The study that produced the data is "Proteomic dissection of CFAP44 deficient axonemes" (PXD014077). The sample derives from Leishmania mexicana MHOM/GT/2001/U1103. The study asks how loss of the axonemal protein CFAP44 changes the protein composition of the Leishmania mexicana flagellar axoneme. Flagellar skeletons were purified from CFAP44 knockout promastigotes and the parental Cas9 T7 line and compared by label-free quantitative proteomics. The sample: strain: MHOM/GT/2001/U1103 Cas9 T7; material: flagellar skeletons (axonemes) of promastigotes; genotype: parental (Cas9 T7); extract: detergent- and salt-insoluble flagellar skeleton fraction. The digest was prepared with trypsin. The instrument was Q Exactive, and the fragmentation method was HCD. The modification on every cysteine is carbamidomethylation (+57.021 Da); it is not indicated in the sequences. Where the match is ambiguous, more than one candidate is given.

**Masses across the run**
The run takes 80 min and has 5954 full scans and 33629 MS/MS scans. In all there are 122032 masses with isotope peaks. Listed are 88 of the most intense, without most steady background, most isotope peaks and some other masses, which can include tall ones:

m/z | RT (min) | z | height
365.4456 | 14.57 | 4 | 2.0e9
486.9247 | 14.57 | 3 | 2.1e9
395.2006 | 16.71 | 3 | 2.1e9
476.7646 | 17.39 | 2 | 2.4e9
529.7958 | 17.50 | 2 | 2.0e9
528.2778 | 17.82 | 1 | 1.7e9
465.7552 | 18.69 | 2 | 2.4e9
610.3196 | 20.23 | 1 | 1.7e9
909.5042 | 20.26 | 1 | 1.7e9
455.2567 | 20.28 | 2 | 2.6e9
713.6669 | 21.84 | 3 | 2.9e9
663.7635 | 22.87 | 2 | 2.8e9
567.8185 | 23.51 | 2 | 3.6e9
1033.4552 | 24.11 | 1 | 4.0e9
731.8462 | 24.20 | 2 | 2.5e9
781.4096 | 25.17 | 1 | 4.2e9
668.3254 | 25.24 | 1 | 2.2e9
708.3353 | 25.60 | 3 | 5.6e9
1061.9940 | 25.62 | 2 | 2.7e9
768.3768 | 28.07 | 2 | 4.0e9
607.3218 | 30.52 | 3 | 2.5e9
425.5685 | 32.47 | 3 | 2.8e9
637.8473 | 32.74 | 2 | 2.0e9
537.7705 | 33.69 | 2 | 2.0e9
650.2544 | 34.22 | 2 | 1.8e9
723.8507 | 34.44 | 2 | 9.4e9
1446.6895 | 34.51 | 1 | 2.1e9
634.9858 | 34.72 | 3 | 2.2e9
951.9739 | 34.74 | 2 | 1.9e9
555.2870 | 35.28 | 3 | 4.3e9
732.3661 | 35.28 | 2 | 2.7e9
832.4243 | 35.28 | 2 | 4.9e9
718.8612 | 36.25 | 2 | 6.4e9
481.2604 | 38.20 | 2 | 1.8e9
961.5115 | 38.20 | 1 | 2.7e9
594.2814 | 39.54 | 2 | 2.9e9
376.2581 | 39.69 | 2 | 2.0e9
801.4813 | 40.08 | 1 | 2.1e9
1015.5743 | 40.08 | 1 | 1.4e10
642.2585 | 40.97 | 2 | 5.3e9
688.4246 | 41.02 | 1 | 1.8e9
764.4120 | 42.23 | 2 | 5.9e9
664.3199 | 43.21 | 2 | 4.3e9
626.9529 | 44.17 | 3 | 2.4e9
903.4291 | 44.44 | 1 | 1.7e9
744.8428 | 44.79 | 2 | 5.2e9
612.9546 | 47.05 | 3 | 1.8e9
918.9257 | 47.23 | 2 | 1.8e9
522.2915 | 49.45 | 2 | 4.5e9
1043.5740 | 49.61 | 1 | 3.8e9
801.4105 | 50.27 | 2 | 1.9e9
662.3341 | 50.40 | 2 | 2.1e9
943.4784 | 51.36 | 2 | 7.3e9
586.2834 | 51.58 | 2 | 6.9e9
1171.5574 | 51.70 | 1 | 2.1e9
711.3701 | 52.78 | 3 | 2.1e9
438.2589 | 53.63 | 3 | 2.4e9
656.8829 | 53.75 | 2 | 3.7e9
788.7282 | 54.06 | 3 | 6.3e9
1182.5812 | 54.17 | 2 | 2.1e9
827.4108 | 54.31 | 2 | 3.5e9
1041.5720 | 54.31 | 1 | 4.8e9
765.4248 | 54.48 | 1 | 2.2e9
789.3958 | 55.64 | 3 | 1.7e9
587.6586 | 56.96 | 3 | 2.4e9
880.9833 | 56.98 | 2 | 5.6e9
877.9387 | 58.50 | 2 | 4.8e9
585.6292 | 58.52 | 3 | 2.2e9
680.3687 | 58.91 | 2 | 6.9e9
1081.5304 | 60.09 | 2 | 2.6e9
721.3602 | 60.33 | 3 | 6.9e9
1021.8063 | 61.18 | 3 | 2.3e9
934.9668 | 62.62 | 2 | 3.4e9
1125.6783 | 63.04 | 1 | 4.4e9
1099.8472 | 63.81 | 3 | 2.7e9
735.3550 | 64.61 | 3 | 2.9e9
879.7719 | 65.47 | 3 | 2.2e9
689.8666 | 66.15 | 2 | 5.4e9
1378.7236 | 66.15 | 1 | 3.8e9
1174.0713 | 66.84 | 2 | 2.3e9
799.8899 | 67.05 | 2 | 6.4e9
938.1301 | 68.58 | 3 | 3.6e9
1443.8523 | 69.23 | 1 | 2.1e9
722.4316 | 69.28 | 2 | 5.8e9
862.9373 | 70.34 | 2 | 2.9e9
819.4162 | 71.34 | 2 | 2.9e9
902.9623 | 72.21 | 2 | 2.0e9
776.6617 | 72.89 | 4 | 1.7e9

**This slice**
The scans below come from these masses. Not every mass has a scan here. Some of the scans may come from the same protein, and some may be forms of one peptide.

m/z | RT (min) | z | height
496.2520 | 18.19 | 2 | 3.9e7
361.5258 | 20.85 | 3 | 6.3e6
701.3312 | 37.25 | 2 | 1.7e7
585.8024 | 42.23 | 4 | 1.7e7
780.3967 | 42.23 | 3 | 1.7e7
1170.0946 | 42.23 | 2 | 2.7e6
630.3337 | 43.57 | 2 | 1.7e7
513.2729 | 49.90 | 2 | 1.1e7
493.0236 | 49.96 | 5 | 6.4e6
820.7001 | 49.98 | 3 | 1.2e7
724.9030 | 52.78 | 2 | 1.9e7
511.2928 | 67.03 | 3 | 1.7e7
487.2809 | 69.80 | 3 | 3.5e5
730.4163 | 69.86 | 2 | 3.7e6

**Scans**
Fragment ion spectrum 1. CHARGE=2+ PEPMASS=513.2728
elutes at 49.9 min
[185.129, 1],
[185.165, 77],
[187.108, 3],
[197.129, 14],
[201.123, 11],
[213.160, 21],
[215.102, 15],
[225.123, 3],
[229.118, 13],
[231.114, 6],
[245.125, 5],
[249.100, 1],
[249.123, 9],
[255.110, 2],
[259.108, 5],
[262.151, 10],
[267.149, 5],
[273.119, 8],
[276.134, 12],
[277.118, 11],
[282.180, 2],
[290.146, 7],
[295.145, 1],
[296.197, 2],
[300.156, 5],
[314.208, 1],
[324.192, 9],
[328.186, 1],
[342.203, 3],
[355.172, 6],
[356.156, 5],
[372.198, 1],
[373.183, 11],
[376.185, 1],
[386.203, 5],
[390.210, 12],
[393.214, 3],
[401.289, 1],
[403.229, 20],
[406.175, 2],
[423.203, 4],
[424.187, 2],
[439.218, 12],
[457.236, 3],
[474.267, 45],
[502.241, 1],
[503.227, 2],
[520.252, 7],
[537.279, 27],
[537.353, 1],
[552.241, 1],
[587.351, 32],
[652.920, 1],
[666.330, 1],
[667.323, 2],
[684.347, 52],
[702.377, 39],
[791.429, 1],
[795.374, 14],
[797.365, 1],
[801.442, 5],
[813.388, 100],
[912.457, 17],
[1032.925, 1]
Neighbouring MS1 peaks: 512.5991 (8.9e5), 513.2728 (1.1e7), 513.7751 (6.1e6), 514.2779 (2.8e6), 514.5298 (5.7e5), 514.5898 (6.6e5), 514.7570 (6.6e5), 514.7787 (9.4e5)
Matches:
1. LVEFFQSR, probability 99%
Fragment matches: 262.151 = y2 | 390.210 = y3 | 537.279 = y4 | 684.347 = y5 | 813.388 = y6 | 912.457 = y7 | 213.160 = b2 | 342.203 = b3 | 245.125 = y2-17 | 372.198 = y3-18 | 373.183 = y3-17 | 520.252 = y4-17 | 666.330 = y5-18 | 667.323 = y5-17 | 795.374 = y6-18 | 324.192 = b3-18 | 185.165 = a2 | 314.208 = a3 | 201.123 = int(VE-28) | 229.118 = int(VE) | 249.123 = int(EF-28) | 259.108 = int(EF-18) | 267.149 = int(FF-28) | 276.134 = int(FQ) | 277.118 = int(EF) | 295.145 = int(FF) | 376.185 = int(VEF) | 406.175 = int(EFF-18) | 423.203 = int(FFQ) | 424.187 = int(EFF)

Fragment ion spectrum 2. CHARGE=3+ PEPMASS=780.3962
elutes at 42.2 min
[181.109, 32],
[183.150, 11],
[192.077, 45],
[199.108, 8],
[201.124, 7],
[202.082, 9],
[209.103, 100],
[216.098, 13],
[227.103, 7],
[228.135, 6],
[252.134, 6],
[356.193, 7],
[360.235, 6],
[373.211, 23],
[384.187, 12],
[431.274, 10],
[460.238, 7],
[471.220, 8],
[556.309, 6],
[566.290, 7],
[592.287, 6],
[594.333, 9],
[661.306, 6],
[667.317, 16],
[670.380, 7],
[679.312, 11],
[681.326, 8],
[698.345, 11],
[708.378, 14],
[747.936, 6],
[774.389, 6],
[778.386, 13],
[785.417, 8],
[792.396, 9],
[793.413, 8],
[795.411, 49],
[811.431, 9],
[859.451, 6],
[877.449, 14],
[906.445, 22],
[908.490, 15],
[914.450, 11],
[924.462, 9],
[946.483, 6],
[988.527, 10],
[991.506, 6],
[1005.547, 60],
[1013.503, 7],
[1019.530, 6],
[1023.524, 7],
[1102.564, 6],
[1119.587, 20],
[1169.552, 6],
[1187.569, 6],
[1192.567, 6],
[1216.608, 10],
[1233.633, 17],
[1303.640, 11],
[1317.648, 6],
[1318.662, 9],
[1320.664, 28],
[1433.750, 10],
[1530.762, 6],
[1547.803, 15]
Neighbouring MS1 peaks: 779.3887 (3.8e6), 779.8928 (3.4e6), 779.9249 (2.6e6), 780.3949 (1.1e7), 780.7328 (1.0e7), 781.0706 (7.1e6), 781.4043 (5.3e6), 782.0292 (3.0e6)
Matches:
1. AHPTANSLNLSNNPISNYAGRK, probability 90%
Fragment matches: 360.235 = y3 | 431.274 = y4 | 594.333 = y5 | 708.378 = y6 | 795.411 = y7 | 908.490 = y8 | 1005.547 = y9 | 1119.587 = y10 | 1233.633 = y11 | 1320.664 = y12 | 1433.750 = y13 | 1547.803 = y14 | 774.389 = y14^2 | 209.103 = b2 | 592.287 = b6 | 679.312 = b7 | 792.396 = b8 | 906.445 = b9 | 1019.530 = b10 | 778.386 = y7-17 | 988.527 = y9-17 | 1102.564 = y10-17 | 1216.608 = y11-17 | 1303.640 = y12-17 | 1530.762 = y14-17 | 460.238 = b5-18 | 661.306 = b7-18 | 181.109 = a2 | 199.108 = int(PT) | 201.124 = int(SL) | 202.082 = int(NS) | 228.135 = int(LN) | 384.187 = int(PTAN) | 471.220 = int(PTANS)

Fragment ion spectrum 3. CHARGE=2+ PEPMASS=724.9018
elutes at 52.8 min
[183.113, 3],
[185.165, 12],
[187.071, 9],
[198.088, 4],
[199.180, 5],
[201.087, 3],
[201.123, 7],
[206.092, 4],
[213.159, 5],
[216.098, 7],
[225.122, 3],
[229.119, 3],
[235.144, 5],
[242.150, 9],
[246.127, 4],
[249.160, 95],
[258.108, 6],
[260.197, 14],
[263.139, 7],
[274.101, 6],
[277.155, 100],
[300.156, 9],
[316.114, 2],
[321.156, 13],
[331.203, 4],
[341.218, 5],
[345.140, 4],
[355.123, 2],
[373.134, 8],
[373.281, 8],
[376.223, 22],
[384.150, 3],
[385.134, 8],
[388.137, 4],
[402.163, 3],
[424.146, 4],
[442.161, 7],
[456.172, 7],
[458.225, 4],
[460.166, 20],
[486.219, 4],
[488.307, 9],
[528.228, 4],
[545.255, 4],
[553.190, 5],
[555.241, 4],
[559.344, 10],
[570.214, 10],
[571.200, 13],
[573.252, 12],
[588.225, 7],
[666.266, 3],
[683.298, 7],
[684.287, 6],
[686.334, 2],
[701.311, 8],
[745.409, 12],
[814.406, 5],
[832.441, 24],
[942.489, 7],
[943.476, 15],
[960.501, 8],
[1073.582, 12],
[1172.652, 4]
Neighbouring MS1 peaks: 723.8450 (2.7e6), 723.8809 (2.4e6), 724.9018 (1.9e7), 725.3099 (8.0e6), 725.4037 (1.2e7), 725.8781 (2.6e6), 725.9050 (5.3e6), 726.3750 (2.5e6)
Matches:
1. LYVIQSGEADIIK, probability 99%
Fragment matches: 260.197 = y2 | 373.281 = y3 | 488.307 = y4 | 559.344 = y5 | 745.409 = y7 | 832.441 = y8 | 960.501 = y9 | 1073.582 = y10 | 1172.652 = y11 | 277.155 = b2 | 376.223 = b3 | 942.489 = y9-18 | 249.160 = a2 | 185.165 = int(VI-28) | 187.071 = int(GE) | 198.088 = int(QS-18) | 201.087 = int(EA) | 201.123 = int(DI-28) | 213.159 = int(VI) | 216.098 = int(QS) | 229.119 = int(DI) | 235.144 = int(YV-28) | 242.150 = int(IQ) | 258.108 = int(GEA) | 263.139 = int(YV) | 274.101 = int(SGE) | 300.156 = int(ADI) | 316.114 = int(EAD) | 341.218 = int(VIQ) | 345.140 = int(SGEA) | 373.134 = int(GEAD) | 402.163 = int(QSGE)

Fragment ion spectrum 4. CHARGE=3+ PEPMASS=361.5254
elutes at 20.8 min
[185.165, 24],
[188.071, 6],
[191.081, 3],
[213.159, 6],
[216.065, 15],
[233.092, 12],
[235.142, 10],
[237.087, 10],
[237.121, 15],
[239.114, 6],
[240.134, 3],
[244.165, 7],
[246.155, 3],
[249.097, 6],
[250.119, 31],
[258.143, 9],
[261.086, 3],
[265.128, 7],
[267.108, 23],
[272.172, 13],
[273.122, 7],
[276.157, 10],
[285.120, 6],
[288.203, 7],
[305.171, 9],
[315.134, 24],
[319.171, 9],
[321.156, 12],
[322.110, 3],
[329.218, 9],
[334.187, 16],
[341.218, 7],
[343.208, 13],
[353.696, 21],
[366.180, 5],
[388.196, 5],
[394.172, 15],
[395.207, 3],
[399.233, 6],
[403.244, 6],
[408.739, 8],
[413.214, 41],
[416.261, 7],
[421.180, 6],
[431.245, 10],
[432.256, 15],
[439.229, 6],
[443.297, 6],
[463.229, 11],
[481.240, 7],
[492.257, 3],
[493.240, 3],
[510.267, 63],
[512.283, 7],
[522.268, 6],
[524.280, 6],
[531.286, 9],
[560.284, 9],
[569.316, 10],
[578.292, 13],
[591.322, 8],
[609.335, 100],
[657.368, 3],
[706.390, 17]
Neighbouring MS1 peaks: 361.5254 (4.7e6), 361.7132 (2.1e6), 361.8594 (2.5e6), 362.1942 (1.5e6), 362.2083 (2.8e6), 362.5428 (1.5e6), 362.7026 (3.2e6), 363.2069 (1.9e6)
Matches:
1. NYVPPVHEK, probability 99%
Fragment matches: 276.157 = y2 | 413.214 = y3 | 512.283 = y4 | 609.335 = y5 | 305.171 = y5^2 | 706.390 = y6 | 353.696 = y6^2 | 258.143 = y2-18 | 395.207 = y3-18 | 591.322 = y5-18 | 261.086 = b2-17 | 250.119 = a2 | 334.187 = int(PVH) | 463.229 = int(PVHE) | 560.284 = int(PPVHE)

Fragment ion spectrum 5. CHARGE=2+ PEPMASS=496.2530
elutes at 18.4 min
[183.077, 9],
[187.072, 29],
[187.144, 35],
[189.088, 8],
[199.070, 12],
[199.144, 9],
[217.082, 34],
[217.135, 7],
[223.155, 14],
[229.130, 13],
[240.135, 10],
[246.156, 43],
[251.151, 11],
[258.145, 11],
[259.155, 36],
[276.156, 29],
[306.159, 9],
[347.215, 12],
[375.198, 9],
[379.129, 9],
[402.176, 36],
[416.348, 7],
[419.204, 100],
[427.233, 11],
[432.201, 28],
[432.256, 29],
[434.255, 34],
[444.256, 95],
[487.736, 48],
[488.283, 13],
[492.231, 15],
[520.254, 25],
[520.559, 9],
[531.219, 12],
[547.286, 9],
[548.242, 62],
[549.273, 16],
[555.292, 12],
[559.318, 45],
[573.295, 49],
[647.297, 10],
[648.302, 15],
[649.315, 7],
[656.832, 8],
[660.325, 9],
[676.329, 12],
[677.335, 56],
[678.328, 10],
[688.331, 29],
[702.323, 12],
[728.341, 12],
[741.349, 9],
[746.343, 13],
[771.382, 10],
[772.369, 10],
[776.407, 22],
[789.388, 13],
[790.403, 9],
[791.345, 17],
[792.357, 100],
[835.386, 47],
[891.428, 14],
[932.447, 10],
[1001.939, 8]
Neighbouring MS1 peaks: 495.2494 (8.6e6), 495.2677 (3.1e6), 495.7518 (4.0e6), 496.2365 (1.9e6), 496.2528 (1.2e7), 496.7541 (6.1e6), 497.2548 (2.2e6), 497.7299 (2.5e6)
Matches:
1. RFDEPTAR, probability 99%
Fragment matches: 246.156 = y2 | 444.256 = y4 | 573.295 = y5 | 688.331 = y6 | 835.386 = y7 | 419.204 = b3 | 548.242 = b4 | 746.343 = b6 | 229.130 = y2-17 | 427.233 = y4-17 | 555.292 = y5-18 | 402.176 = b3-17 | 531.219 = b4-17 | 728.341 = b6-18 | 520.254 = a4 | 487.736 = p-17^2

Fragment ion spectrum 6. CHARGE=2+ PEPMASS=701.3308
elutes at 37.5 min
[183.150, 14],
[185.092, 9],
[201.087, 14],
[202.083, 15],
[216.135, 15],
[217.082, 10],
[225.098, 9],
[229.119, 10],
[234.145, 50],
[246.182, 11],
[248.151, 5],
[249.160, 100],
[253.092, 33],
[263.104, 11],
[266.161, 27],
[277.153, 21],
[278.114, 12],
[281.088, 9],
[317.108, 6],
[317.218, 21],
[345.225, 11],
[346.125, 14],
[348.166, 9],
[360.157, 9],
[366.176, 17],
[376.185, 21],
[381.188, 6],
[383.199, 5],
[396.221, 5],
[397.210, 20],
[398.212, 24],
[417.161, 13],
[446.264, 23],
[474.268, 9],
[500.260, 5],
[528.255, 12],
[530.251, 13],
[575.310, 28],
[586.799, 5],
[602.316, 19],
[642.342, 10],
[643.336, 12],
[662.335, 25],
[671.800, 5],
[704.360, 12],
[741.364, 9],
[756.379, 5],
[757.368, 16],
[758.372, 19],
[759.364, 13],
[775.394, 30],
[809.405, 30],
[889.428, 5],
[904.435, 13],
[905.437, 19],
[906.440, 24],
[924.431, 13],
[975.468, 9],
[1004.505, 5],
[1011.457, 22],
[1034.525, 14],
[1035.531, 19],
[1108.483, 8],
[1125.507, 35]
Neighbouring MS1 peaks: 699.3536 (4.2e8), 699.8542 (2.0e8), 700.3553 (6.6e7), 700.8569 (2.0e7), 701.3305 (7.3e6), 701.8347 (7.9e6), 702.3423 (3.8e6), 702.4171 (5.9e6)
Matches:
1. LYNSDFSEEAVK, probability 99%
Fragment matches: 246.182 = y2 | 317.218 = y3 | 446.264 = y4 | 575.310 = y5 | 662.335 = y6 | 809.405 = y7 | 924.431 = y8 | 1011.457 = y9 | 1125.507 = y10 | 277.153 = b2 | 1108.483 = y10-17 | 249.160 = a2 | 317.108 = int(NSD) | 346.125 = int(SEE) | 417.161 = int(SEEA)

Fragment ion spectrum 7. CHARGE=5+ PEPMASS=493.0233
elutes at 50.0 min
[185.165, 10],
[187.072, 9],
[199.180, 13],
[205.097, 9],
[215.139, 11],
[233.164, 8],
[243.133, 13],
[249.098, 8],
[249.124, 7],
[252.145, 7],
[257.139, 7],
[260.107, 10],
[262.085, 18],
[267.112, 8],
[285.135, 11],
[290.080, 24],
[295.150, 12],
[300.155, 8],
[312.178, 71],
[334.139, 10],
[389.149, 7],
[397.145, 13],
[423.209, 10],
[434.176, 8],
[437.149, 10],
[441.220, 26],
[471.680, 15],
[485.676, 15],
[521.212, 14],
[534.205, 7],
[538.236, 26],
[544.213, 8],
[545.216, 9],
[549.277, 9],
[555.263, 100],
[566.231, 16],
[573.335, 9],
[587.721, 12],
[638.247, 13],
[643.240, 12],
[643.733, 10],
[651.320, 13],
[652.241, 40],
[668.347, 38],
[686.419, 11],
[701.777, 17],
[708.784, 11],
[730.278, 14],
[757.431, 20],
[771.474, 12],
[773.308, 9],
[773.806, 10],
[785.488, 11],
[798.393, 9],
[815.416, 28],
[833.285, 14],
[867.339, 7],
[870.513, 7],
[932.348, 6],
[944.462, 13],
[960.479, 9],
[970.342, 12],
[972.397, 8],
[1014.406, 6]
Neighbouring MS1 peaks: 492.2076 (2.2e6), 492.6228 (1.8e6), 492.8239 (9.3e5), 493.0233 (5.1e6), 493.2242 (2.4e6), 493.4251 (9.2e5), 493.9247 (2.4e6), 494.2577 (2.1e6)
Matches:
1. VCEFHSGDHFGELEFLNEHR at M+2, probability 99%
Fragment matches: 312.178 = y2 | 441.220 = y3 | 555.263 = y4 | 668.347 = y5 | 815.416 = y6 | 944.462 = y7 | 260.107 = b2 | 389.149 = b3 | 932.348 = b8 | 701.777 = b12^2 | 295.150 = y2-17 | 423.209 = y3-18 | 538.236 = y4-17 | 651.320 = y5-17 | 798.393 = y6-17 | 187.072 = int(GE) | 205.097 = int(FG) | 215.139 = int(EL-28) | 243.133 = int(EL) | 257.139 = int(FH-28) | 262.085 = int(CE-28) | 285.135 = int(FH) | 290.080 = int(CE) | 300.155 = int(GEL) | 334.139 = int(FGE) | 397.145 = int(HSGD) | 437.149 = int(CEF)

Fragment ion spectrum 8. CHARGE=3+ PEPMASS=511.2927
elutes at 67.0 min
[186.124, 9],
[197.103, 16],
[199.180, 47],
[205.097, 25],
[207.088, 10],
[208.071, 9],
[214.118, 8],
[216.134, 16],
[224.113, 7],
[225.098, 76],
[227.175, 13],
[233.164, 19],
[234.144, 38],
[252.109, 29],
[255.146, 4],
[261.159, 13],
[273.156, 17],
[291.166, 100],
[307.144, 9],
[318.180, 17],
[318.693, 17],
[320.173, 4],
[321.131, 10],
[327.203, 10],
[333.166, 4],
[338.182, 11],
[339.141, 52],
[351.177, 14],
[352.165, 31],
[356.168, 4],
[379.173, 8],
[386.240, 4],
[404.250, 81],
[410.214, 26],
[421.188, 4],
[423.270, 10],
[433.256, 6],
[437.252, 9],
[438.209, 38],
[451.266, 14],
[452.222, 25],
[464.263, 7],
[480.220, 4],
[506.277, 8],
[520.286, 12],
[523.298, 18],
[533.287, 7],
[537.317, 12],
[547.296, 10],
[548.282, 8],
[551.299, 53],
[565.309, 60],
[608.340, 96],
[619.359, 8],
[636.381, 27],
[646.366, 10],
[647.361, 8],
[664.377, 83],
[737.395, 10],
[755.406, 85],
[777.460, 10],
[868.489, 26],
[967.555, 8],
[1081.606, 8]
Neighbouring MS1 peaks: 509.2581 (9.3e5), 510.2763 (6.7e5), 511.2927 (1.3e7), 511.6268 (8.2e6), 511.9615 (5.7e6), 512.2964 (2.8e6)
Matches:
1. LLSHNVLFGFLGSK, probability 99%
Fragment matches: 234.144 = y2 | 291.166 = y3 | 404.250 = y4 | 608.340 = y6 | 755.406 = y7 | 868.489 = y8 | 967.555 = y9 | 1081.606 = y10 | 227.175 = b2 | 451.266 = b4 | 565.309 = b5 | 664.377 = b6 | 777.460 = b7 | 216.134 = y2-18 | 273.156 = y3-18 | 386.240 = y4-18 | 737.395 = y7-18 | 433.256 = b4-18 | 547.296 = b5-18 | 548.282 = b5-17 | 646.366 = b6-18 | 199.180 = a2 | 423.270 = a4 | 537.317 = a5 | 636.381 = a6 | 186.124 = int(NV-28) | 197.103 = int(SH-28) | 205.097 = int(FG) | 207.088 = int(SH-18) | 214.118 = int(NV) | 224.113 = int(HN-28) | 225.098 = int(SH) | 233.164 = int(LF-28) | 252.109 = int(HN) | 261.159 = int(LF) | 318.180 = int(LFG) | 320.173 = int(LSH-18) | 321.131 = int(SHN-18) | 327.203 = int(NVL) | 338.182 = int(LSH) | 339.141 = int(SHN) | 351.177 = int(HNV) | 352.165 = int(FGF) | 438.209 = int(SHNV) | 452.222 = int(LSHN) | 464.263 = int(HNVL)

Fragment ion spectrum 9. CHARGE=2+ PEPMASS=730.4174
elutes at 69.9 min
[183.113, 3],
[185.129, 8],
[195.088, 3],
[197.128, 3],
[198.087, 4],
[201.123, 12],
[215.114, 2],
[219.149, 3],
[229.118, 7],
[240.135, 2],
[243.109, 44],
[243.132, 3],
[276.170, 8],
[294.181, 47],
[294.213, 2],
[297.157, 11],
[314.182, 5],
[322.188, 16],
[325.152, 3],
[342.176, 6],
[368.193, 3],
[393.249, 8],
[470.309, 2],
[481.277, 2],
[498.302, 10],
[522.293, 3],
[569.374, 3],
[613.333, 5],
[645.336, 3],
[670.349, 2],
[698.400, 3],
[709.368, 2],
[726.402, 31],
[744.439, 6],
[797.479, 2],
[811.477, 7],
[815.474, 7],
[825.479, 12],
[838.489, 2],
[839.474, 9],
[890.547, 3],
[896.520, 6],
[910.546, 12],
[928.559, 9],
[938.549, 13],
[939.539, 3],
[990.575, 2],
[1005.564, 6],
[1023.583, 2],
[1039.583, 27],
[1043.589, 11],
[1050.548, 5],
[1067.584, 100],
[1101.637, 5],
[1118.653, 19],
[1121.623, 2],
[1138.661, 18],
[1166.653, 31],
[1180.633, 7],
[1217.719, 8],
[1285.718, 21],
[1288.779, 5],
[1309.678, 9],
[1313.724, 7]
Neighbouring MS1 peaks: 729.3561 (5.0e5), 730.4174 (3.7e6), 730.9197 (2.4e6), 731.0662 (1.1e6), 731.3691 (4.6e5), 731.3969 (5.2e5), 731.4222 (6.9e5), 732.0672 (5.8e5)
Matches:
1. GNAVIDRIVEVFK, probability 99%
Fragment matches: 294.181 = y2 | 393.249 = y3 | 522.293 = y4 | 890.547 = y7 | 1005.564 = y8 | 1118.653 = y9 | 1217.719 = y10 | 1288.779 = y11 | 243.109 = b3 | 342.176 = b4 | 839.474 = b8 | 938.549 = b9 | 1067.584 = b10 | 1166.653 = b11 | 1313.724 = b12 | 276.170 = y2-18 | 1101.637 = y9-17 | 325.152 = b4-17 | 709.368 = b7-17 | 1050.548 = b10-17 | 215.114 = a3 | 314.182 = a4 | 811.477 = a8 | 910.546 = a9 | 1039.583 = a10 | 1138.661 = a11 | 1285.718 = a12 | 201.123 = int(ID-28) | 229.118 = int(ID) | 498.302 = int(IDRI)

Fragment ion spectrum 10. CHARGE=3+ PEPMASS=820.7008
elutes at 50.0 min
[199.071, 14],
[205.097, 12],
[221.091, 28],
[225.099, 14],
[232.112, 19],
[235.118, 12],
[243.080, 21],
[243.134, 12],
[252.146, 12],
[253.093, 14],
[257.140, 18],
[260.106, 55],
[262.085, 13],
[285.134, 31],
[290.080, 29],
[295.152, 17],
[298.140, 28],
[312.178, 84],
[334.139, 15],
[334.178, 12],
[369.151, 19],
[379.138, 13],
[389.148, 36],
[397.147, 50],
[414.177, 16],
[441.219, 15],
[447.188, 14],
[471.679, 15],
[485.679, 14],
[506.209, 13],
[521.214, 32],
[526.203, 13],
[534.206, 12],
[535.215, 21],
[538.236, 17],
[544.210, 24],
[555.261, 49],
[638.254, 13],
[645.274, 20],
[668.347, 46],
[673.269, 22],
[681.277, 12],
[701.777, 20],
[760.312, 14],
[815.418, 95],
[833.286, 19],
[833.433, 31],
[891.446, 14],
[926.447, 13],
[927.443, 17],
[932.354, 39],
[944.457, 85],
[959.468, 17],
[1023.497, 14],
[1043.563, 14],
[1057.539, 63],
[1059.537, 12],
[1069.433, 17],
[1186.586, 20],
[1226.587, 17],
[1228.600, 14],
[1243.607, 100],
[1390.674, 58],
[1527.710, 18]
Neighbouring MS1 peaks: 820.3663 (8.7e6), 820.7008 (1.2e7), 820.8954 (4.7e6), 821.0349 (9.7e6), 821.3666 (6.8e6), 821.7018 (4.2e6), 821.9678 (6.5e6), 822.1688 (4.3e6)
Matches:
1. VCEFHSGDHFGELEFLNEHR at M+1, probability 99%
Fragment matches: 312.178 = y2 | 441.219 = y3 | 555.261 = y4 | 668.347 = y5 | 815.418 = y6 | 944.457 = y7 | 1057.539 = y8 | 1186.586 = y9 | 1243.607 = y10 | 1390.674 = y11 | 1527.710 = y12 | 260.106 = b2 | 389.148 = b3 | 673.269 = b5 | 760.312 = b6 | 932.354 = b8 | 535.215 = b9^2 | 701.777 = b12^2 | 295.152 = y2-17 | 538.236 = y4-17 | 926.447 = y7-18 | 927.443 = y7-17 | 1226.587 = y10-17 | 526.203 = b9-18^2 | 232.112 = a2 | 205.097 = int(FG) | 225.099 = int(HS) | 243.134 = int(EL) | 253.093 = int(DH) | 257.140 = int(FH-28) | 262.085 = int(CE-28) | 285.134 = int(FH) | 290.080 = int(CE) | 334.139 = int(FGE) | 397.147 = int(HSGD) | 414.177 = int(EFH)

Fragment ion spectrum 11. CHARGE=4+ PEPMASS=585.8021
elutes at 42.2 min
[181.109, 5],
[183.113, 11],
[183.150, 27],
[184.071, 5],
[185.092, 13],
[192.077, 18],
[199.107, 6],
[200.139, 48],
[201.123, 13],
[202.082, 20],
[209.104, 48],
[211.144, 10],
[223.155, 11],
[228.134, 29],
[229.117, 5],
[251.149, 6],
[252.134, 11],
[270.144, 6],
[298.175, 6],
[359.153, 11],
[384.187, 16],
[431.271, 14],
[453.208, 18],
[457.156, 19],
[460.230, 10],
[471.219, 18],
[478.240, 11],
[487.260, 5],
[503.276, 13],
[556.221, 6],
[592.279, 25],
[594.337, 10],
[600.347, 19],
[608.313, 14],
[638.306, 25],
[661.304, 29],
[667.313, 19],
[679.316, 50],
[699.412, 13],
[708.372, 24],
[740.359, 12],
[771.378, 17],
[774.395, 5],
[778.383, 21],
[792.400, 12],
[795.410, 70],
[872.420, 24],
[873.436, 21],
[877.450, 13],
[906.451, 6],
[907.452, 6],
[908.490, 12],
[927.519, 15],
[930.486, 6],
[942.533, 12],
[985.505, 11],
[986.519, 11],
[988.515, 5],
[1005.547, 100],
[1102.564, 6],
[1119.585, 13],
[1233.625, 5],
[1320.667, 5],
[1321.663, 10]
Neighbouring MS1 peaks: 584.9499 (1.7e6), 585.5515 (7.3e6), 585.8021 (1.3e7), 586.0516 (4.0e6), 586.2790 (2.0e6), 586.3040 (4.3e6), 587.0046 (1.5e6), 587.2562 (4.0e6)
Matches:
1. AHPTANSLNLSNNPISNYAGRK at M+1, probability 99%
Fragment matches: 431.271 = y4 | 594.337 = y5 | 708.372 = y6 | 795.410 = y7 | 908.490 = y8 | 1005.547 = y9 | 503.276 = y9^2 | 1119.585 = y10 | 1233.625 = y11 | 1320.667 = y12 | 774.395 = y14^2 | 209.104 = b2 | 478.240 = b5 | 592.279 = b6 | 679.316 = b7 | 792.400 = b8 | 906.451 = b9 | 873.436 = b17^2 | 778.383 = y7-17 | 988.515 = y9-17 | 1102.564 = y10-17 | 608.313 = y11-18^2 | 460.230 = b5-18 | 661.304 = b7-18 | 181.109 = a2 | 183.113 = int(SL-18) | 183.150 = int(PI-28) | 184.071 = int(NS-18) | 199.107 = int(PT) | 200.139 = int(LN-28) | 201.123 = int(SL) | 202.082 = int(NS) | 211.144 = int(PI) | 228.134 = int(LN) | 252.134 = int(PTA-18) | 270.144 = int(PTA) | 298.175 = int(PIS) | 384.187 = int(PTAN) | 471.219 = int(PTANS) | 907.452 = b9 isotope | 1321.663 = y12 isotope

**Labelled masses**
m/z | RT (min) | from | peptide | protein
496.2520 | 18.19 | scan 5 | RFDEPTAR | non-specific serine/threonine protein kinase (E9ALA7)
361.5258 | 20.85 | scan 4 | NYVPPVHEK | Cyclic nucleotide-binding domain-containing protein (E9AP50)
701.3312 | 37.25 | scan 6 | LYNSDFSEEAVK | Cyclic nucleotide-binding domain-containing protein (E9AP50)
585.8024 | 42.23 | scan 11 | AHPTANSLNLSNNPISNYAGRK at M+1 | Cyclic nucleotide-binding domain-containing protein (E9AP50)
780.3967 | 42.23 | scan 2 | AHPTANSLNLSNNPISNYAGRK | Cyclic nucleotide-binding domain-containing protein (E9AP50)
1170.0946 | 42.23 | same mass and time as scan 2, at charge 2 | AHPTANSLNLSNNPISNYAGRK | Cyclic nucleotide-binding domain-containing protein (E9AP50)
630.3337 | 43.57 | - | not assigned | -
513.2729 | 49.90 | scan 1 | LVEFFQSR | Cyclic nucleotide-binding domain-containing protein (E9AP50)
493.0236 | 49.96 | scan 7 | VCEFHSGDHFGELEFLNEHR at M+2 | Cyclic nucleotide-binding domain-containing protein (E9AP50)
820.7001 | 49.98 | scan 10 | VCEFHSGDHFGELEFLNEHR at M+1 | Cyclic nucleotide-binding domain-containing protein (E9AP50)
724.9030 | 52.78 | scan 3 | LYVIQSGEADIIK | Cyclic nucleotide-binding domain-containing protein (E9AP50)
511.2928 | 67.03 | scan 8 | LLSHNVLFGFLGSK | Cyclic nucleotide-binding domain-containing protein (E9AP50)
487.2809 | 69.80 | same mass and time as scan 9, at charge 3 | GNAVIDRIVEVFK | Cyclic nucleotide-binding domain-containing protein (E9AP50)
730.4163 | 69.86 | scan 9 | GNAVIDRIVEVFK | Cyclic nucleotide-binding domain-containing protein (E9AP50)

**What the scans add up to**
- Scans 1, 2, 3, 4, 6, 7, 8, 9, 10 and 11: 8 peptides of Cyclic nucleotide-binding domain-containing protein (LMXM_13_0160, E9AP50). These scans cover residues 27-34, 78-124, 219-227, 238-251, 282-294 and 423-442 of its 503 residues.